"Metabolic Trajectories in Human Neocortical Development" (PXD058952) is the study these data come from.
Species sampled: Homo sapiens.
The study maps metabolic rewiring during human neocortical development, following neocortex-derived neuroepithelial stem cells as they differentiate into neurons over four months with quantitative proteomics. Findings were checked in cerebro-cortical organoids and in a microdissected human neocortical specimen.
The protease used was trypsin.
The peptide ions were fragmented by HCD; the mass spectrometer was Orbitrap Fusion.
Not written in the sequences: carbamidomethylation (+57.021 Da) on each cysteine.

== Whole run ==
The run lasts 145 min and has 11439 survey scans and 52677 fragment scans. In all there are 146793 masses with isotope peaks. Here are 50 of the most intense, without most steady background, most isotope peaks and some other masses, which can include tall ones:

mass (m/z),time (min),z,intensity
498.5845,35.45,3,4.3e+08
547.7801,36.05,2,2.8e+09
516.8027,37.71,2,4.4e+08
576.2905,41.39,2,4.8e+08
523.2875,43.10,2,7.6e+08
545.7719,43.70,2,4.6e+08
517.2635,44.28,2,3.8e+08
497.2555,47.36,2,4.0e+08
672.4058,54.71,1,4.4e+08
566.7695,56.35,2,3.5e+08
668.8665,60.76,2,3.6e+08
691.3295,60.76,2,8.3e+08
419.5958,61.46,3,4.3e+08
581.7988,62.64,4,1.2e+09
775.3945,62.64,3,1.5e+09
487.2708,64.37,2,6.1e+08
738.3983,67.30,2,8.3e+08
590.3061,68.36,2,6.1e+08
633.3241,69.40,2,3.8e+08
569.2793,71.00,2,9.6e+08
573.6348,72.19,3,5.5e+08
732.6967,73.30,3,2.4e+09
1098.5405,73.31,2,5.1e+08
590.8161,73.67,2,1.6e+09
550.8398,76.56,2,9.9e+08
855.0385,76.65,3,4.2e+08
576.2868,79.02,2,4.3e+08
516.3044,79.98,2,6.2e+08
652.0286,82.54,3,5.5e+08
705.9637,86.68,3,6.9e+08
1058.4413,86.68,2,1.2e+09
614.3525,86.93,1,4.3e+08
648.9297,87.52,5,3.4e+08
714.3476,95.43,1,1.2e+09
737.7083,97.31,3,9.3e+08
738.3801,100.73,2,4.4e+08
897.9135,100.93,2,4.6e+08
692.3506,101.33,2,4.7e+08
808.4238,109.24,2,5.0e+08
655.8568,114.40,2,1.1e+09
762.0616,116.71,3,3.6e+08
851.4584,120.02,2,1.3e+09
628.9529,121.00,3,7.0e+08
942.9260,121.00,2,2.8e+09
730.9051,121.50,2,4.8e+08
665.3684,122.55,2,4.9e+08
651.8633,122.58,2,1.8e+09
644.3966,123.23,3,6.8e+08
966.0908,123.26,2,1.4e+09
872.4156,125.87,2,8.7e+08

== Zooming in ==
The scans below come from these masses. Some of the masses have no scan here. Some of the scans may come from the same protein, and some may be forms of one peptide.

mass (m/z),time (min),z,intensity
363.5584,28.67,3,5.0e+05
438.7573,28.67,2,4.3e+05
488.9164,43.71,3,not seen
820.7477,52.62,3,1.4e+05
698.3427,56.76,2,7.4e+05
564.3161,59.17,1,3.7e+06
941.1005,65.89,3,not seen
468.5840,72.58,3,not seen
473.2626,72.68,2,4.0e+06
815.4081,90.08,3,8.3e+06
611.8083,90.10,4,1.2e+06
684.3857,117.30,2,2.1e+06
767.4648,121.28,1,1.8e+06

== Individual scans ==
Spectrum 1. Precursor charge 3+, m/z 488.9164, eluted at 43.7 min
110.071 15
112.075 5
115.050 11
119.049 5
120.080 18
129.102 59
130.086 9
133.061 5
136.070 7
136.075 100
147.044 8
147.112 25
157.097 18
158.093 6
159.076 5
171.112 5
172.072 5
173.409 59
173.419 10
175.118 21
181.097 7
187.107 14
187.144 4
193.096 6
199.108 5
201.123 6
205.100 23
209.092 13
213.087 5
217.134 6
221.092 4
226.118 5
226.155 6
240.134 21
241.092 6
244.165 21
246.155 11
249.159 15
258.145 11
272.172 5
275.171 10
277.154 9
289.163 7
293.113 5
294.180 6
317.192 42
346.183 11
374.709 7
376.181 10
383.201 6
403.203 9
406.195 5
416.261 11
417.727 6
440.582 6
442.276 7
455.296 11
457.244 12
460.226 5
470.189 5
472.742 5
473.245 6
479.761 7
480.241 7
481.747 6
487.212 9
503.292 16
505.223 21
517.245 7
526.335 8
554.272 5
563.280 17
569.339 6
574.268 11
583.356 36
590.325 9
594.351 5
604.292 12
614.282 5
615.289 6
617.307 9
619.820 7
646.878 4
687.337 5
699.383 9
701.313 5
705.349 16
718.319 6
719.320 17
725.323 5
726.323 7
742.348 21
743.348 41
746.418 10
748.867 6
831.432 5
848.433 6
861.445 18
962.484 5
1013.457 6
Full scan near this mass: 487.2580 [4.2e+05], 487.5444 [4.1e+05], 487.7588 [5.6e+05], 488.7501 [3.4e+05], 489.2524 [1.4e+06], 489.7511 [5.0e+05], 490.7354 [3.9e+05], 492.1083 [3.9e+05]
Candidate: EPLYEKDSSVAAR (secure)
From: Cleavage and polyadenylation specificity factor subunit 5 (NUDT21, O43809)
Interpreted peaks: 136.075 is immonium Y, 158.093 is y1-NH3+, 175.118 is y1+, 199.108 is a2+, 209.092 is b2-H2O+, 240.134 is SVA-H2O internal, 246.155 is y2+, 258.145 is SVA internal, 317.192 is y3+, 406.195 is LYE internal, 416.261 is y4+, 472.742 is y9-H2O++, 481.747 is y9++, 503.292 is y5+, 554.272 is y10-H2O++, 563.280 is y10++, 590.325 is y6+, 614.282 is b5-H2O+, 619.820 is y11++, 687.337 is y7-H2O+, 705.349 is y7+, 962.484 is y9+

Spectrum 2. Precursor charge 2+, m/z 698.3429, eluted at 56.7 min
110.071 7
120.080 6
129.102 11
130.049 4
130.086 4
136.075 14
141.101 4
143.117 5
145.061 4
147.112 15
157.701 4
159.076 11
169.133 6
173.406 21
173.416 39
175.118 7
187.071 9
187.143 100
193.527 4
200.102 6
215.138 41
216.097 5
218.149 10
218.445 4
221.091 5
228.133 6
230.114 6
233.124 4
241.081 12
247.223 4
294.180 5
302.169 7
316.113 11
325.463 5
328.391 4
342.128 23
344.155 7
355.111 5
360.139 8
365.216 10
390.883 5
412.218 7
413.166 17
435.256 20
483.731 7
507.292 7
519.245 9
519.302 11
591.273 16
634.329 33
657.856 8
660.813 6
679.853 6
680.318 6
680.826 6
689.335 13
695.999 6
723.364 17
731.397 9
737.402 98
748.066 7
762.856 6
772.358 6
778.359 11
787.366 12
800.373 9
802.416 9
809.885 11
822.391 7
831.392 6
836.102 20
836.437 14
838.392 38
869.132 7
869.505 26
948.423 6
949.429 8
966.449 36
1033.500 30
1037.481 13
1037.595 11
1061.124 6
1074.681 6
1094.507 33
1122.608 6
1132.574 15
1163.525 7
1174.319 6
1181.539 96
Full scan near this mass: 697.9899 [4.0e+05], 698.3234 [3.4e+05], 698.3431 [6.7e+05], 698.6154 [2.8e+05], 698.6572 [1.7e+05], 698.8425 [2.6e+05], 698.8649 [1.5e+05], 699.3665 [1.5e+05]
Candidate: TLSGAQDSEAAFAK (secure)
From: Telomeric repeat-binding factor 2 (TERF2, Q15554)
Interpreted peaks: 120.080 is immonium F, 129.102 is y1-H2O+, 130.086 is y1-NH3+, 145.061 is SG internal, 147.112 is y1+, 187.143 is a2+, 200.102 is AQ internal, 215.138 is b2+, 216.097 is SGA internal, 218.149 is y2+, 302.169 is b3+, 344.155 is SGAQ internal, 365.216 is y3+, 412.218 is b5-H2O+, 483.731 is y9++, 507.292 is y5+, 519.245 is y10++, 591.273 is y12++, 689.335 is prec-H2O++, 723.364 is y7+, 838.392 is y8+, 949.429 is y9-NH3+, 966.449 is y9+, 1037.481 is y10+, 1094.507 is y11+, 1163.525 is y12-H2O+, 1181.539 is y12+

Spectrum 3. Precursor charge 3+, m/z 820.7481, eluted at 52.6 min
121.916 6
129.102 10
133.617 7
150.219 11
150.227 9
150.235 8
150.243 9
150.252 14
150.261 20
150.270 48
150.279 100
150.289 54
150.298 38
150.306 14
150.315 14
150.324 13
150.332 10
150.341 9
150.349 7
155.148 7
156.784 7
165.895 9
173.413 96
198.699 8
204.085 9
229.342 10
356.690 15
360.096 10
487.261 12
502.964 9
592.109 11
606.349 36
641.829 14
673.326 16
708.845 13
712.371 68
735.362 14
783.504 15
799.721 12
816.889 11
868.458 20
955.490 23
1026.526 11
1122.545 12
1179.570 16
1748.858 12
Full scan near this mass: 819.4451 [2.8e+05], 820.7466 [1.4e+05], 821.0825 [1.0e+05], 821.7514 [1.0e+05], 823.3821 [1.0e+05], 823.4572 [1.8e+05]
Candidate: RPAPAQEAATEGPSAASGVPQTGPGR (probable)
From: Melanoma-associated antigen D4 (MAGED4, Q96JG8)
Interpreted peaks: 356.690 is y7++, 487.261 is y5+, 673.326 is b14-H2O++, 708.845 is b15-H2O++, 712.371 is y7+, 816.889 is b18-NH3++, 868.458 is y9+, 955.490 is y10+, 1026.526 is y11+, 1122.545 is b11+, 1179.570 is b12+, 1748.858 is b19+

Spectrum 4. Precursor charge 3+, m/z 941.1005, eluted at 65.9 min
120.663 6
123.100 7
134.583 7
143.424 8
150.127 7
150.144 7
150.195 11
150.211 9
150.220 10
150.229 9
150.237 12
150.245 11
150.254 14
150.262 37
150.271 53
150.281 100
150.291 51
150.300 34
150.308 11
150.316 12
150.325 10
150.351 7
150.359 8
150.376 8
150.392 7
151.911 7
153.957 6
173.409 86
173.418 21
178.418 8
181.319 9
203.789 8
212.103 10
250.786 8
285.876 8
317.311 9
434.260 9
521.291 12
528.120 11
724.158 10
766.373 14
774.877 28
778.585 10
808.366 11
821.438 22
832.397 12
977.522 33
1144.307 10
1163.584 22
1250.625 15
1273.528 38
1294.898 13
Candidate: IKDQQPDSDMDPNSSGEGVNSVSSSIK (probable)
From: Transformation/transcription domain-associated protein (TRRAP, Q9Y4A5)
Interpreted peaks: 434.260 is y4+, 521.291 is y5+, 766.373 is y16-NH3++, 774.877 is y16++, 821.438 is y8+, 832.397 is y17++, 977.522 is y10+, 1163.584 is y12+, 1250.625 is y13+, 1273.528 is b11+

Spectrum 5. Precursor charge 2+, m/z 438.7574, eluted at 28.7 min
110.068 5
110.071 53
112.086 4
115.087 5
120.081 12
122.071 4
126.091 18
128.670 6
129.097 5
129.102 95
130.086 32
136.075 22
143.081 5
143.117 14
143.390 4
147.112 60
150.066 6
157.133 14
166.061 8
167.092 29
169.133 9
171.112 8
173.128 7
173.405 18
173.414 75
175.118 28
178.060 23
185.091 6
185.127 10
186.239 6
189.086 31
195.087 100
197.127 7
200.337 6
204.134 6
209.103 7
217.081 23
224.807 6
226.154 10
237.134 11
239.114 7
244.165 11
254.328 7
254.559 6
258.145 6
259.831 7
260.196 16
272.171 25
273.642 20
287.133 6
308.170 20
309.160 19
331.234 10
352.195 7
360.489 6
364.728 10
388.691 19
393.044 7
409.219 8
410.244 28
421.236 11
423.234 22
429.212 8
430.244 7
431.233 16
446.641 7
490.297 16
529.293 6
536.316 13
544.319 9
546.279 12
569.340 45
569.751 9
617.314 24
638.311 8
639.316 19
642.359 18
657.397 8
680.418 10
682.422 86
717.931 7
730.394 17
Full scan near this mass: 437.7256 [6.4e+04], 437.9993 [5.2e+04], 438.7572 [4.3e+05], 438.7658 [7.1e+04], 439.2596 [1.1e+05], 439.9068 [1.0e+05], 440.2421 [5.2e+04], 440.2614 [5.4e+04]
Candidate: GHLTHALK (secure)
From: Acetyl-CoA acetyltransferase, mitochondrial (ACAT1, P24752)
Interpreted peaks: 110.071 is immonium H, 129.102 is y1-H2O+, 130.086 is y1-NH3+, 147.112 is y1+, 157.133 is AL-CO internal, 167.092 is a2+, 185.127 is AL internal, 195.087 is b2+, 209.103 is HA internal, 239.114 is TH internal, 260.196 is y2+, 273.642 is b5++, 308.170 is b3+, 309.160 is b6++, 331.234 is y3+, 352.195 is HLT internal, 409.219 is b4+, 410.244 is y7++, 423.234 is LTHA internal, 430.244 is prec-NH3++, 546.279 is b5+, 569.340 is y5+, 617.314 is b6+, 682.422 is y6+, 730.394 is b7+

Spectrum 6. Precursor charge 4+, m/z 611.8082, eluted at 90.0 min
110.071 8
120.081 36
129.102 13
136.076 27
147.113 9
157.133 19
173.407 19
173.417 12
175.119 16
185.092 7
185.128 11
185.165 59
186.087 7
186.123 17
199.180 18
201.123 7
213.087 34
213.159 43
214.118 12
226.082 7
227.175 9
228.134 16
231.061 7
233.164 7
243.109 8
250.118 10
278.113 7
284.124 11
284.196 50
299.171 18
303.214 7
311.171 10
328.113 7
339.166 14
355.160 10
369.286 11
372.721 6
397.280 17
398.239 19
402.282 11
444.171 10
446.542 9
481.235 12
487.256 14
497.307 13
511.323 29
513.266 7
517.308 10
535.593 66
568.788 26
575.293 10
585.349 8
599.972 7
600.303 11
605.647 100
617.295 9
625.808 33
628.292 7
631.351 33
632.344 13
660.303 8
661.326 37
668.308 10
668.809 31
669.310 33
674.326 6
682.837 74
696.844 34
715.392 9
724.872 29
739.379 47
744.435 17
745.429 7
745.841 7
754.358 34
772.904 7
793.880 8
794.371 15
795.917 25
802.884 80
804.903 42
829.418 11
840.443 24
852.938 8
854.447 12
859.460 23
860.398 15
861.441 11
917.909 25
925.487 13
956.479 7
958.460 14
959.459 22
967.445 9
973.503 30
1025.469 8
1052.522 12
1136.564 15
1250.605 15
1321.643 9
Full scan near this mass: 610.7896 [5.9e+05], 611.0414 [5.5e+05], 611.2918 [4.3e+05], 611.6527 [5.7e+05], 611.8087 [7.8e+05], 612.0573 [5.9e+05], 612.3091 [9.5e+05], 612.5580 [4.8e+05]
Candidate: VIAINVDDPDAANYNDINDVKR (secure)
From: Inorganic pyrophosphatase (PPA1, Q15181)
Interpreted peaks: 136.076 is immonium Y, 157.133 is IA-CO internal, 175.119 is y1+, 185.092 is DP-CO internal, 185.128 is IA internal, 185.165 is a2+, 186.087 is AN internal, 186.123 is NV-CO internal, 213.087 is DP internal, 213.159 is b2+, 214.118 is NV internal, 228.134 is IN internal, 231.061 is DD internal, 250.118 is NY-CO internal, 278.113 is NY internal, 284.124 is PDA internal, 284.196 is b3+, 299.171 is AIN internal, 303.214 is y2+, 328.113 is DDP internal, 355.160 is PDAA internal, 369.286 is a4+, 372.721 is y6++, 397.280 is b4+, 398.239 is AINV internal, 402.282 is y3+, 444.171 is NVDD internal, 487.256 is y8++, 511.323 is b5+, 517.308 is y4+, 535.593 is y14+++, 568.788 is y9++, 617.295 is y10-NH3++, 625.808 is y10++, 631.351 is y5+, 661.326 is y11++, 696.844 is y12++, 744.435 is y6+, 745.841 is y13-NH3++, 754.358 is y13++, 793.880 is y14-H2O++, 794.371 is y14-NH3++, 802.884 is y14++, 840.443 is b8+, 859.460 is y7+, 860.398 is y15++, 917.909 is y16++, 956.479 is y8-NH3+, 967.445 is y17++, 973.503 is y8+, 1052.522 is b10+, 1136.564 is y9+, 1250.605 is y10+, 1321.643 is y11+

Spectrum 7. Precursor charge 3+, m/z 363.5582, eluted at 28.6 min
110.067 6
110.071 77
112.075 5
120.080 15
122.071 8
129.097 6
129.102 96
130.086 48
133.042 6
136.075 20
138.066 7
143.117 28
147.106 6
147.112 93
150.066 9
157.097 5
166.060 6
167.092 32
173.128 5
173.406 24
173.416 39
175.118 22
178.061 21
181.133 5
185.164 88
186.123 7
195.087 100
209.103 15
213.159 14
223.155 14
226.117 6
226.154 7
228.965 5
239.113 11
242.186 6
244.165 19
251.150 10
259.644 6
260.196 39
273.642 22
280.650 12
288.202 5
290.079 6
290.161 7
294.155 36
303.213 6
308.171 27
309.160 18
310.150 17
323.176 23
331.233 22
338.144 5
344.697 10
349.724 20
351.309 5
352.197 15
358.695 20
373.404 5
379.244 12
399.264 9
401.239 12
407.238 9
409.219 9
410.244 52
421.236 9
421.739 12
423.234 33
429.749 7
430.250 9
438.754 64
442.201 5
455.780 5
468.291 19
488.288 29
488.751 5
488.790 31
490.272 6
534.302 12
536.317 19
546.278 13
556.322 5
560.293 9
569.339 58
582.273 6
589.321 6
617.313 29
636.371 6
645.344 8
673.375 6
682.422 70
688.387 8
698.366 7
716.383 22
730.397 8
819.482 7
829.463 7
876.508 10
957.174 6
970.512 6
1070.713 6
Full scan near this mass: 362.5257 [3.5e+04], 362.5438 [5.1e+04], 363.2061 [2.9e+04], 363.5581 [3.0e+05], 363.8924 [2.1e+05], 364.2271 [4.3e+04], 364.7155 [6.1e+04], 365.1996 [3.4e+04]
Compared with scan 5, this peptide measures about 212.15 Da heavier. The two peak together, so the shorter may have broken off the longer in the ion source. The peaks in common include that scan's y1+, y2+, y3+, y5+, y6+ and y7++. Shifted by that mass: scan 5's b2+ to 407.238 (b4+ here), b6+ to 829.463 (b8+ here).
Candidate: IVGHLTHALK (secure)
From: Acetyl-CoA acetyltransferase, mitochondrial (ACAT1, P24752)
Interpreted peaks: 110.071 is immonium H, 129.102 is y1-H2O+, 130.086 is y1-NH3+, 147.112 is y1+, 185.164 is a2+, 213.159 is b2+, 242.186 is a3+, 260.196 is y2+, 294.155 is VGH internal, 308.171 is GHL internal, 310.150 is THA internal, 331.233 is y3+, 352.197 is HLT internal, 379.244 is a4+, 401.239 is y7-H2O++, 407.238 is b4+, 409.219 is GHLT internal, 410.244 is y7++, 423.234 is LTHA internal, 429.749 is y8-H2O++, 438.754 is y8++, 468.291 is y4+, 488.288 is y9++, 488.790 is y9++ M+1, 569.339 is y5+, 682.422 is y6+, 819.482 is y7+, 829.463 is b8+, 876.508 is y8+

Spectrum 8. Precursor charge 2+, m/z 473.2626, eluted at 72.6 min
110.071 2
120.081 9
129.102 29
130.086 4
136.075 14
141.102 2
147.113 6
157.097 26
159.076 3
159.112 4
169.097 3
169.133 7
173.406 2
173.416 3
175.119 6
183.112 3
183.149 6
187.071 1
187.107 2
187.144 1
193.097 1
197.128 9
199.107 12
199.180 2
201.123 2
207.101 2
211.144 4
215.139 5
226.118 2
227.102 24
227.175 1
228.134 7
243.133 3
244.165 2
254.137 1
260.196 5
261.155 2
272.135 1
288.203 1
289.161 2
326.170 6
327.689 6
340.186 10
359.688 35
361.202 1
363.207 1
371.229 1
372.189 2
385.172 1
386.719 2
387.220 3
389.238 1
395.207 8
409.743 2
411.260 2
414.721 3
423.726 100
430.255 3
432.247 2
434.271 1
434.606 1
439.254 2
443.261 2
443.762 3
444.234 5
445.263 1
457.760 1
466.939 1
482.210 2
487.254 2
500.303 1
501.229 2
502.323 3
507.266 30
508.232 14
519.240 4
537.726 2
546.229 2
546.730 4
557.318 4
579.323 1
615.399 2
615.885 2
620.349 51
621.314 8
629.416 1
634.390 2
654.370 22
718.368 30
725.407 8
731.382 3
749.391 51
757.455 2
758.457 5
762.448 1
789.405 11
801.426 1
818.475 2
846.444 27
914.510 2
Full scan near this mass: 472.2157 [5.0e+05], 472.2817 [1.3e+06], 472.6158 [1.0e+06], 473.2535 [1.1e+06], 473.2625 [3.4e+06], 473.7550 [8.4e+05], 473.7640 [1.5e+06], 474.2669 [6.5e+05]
Candidate: VPELFANR (secure)
From: Regulator of chromosome condensation (RCC1, P18754)
Interpreted peaks: 120.081 is immonium F, 169.133 is a2+, 175.119 is y1+, 197.128 is b2+, 199.107 is PE-CO internal, 215.139 is EL-CO internal, 227.102 is PE internal, 243.133 is EL internal, 254.137 is y4++, 272.135 is y2-NH3+, 289.161 is y2+, 326.170 is b3+, 340.186 is PEL internal, 411.260 is a4+, 414.721 is y7-H2O++, 423.726 is y7++, 439.254 is b4+, 487.254 is PELF internal, 507.266 is y4+, 620.349 is y5+, 731.382 is y6-H2O+, 749.391 is y6+, 846.444 is y7+

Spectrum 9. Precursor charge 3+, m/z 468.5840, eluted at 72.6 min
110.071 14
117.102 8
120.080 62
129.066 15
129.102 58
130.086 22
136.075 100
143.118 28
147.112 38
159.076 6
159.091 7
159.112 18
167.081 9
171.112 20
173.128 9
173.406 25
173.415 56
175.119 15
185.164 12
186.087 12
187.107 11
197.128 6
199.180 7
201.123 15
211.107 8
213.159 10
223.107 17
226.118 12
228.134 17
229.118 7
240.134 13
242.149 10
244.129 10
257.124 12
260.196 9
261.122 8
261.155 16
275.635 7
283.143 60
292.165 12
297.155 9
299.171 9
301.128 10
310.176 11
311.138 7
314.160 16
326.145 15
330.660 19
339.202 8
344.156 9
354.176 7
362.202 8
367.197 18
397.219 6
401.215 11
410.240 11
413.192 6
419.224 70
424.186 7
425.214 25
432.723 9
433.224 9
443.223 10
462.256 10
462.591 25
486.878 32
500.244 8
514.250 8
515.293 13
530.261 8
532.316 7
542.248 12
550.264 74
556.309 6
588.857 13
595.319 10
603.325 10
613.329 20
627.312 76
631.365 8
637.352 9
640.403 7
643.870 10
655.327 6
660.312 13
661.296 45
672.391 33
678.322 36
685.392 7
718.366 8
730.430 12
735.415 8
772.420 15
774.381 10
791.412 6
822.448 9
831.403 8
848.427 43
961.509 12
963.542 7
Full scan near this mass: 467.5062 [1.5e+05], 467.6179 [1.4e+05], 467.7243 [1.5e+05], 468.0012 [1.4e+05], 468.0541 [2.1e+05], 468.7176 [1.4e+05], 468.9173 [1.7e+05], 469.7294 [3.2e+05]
Candidate: AGQSVIGLQMGTNK (secure)
From: Calponin-3 (CNN3, Q15417)
Interpreted peaks: 129.066 is b2+, 129.102 is y1-H2O+, 130.086 is y1-NH3+, 147.112 is y1+, 244.129 is y2-NH3+, 257.124 is b3+, 261.155 is y2+, 275.635 is y5++, 299.171 is GLQ internal, 326.145 is b4-H2O+, 330.660 is y6-H2O++, 344.156 is b4+, 362.202 is y3+, 401.215 is y4-H2O+, 419.224 is y4+, 425.214 is b5-H2O+, 443.223 is b5+, 550.264 is y5+, 556.309 is b6+, 595.319 is b7-H2O+, 613.329 is b7+, 660.312 is y6-H2O+, 661.296 is y6-NH3+, 678.322 is y6+, 774.381 is y7-NH3+, 791.412 is y7+, 831.403 is y8-NH3+, 848.427 is y8+, 961.509 is y9+

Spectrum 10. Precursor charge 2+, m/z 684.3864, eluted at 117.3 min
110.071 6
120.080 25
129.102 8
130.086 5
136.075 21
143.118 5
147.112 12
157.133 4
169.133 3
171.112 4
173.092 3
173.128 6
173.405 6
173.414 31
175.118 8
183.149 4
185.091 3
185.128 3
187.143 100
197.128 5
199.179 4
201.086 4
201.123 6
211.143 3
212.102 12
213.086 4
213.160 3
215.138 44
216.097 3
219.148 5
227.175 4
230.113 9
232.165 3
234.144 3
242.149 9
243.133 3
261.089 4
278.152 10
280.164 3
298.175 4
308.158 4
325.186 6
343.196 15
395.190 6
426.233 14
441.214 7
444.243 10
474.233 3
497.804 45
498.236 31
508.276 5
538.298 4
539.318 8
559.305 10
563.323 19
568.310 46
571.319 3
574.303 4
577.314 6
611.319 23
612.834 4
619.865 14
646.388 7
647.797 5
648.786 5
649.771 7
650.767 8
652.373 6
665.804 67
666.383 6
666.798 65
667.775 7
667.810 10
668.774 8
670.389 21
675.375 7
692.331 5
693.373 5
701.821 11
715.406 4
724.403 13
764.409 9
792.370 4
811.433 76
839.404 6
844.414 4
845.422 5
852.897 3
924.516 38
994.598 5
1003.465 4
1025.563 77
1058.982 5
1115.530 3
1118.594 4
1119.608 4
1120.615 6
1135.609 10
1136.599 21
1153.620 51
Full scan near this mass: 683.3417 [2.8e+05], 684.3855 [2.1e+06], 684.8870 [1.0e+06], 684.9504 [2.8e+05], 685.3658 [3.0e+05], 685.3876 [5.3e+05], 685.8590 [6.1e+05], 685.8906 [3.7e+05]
Candidate: TLQTISLLGYMK (secure)
From: SWI/SNF-related matrix-associated actin-dependent regulator of chromatin subfamily A member 5 (SMARCA5, O60264)
Interpreted peaks: 129.102 is y1-H2O+, 130.086 is y1-NH3+, 136.075 is immonium Y, 143.118 is LG-CO internal, 147.112 is y1+, 171.112 is LG internal, 173.128 is IS-CO internal, 187.143 is a2+, 197.128 is b2-H2O+, 199.179 is LL-CO internal, 201.123 is IS internal, 212.102 is QT-H2O internal, 215.138 is b2+, 227.175 is LL internal, 230.113 is QT internal, 242.149 is LQ internal, 278.152 is y2+, 325.186 is b3-H2O+, 343.196 is b3+, 426.233 is b4-H2O+, 441.214 is y3+, 444.243 is b4+, 498.236 is y4+, 539.318 is b5-H2O+, 568.310 is y10-H2O++, 577.314 is y10++, 611.319 is y5+, 675.375 is prec-H2O++, 724.403 is y6+, 811.433 is y7+, 924.516 is y8+, 1025.563 is y9+, 1135.609 is y10-H2O+, 1136.599 is y10-NH3+, 1153.620 is y10+

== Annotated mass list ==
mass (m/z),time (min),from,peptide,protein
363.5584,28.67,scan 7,IVGHLTHALK,ACAT1
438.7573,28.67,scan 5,GHLTHALK,ACAT1
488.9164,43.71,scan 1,EPLYEKDSSVAAR,NUDT21
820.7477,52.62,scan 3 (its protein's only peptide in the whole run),RPAPAQEAATEGPSAASGVPQTGPGR,MAGED4 (rests on one peptide)
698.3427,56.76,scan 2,TLSGAQDSEAAFAK,TERF2
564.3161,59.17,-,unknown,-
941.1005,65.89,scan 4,IKDQQPDSDMDPNSSGEGVNSVSSSIK,TRRAP
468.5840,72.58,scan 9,AGQSVIGLQMGTNK,CNN3
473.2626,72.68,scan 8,VPELFANR,RCC1
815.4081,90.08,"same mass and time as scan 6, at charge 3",VIAINVDDPDAANYNDINDVKR,PPA1
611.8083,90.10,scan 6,VIAINVDDPDAANYNDINDVKR,PPA1
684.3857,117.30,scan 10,TLQTISLLGYMK,SMARCA5
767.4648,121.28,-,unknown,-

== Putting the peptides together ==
- Scans 5 and 7: 2 peptides of Acetyl-CoA acetyltransferase, mitochondrial (ACAT1, P24752). These scans cover residues 394-403 of its 427 residues.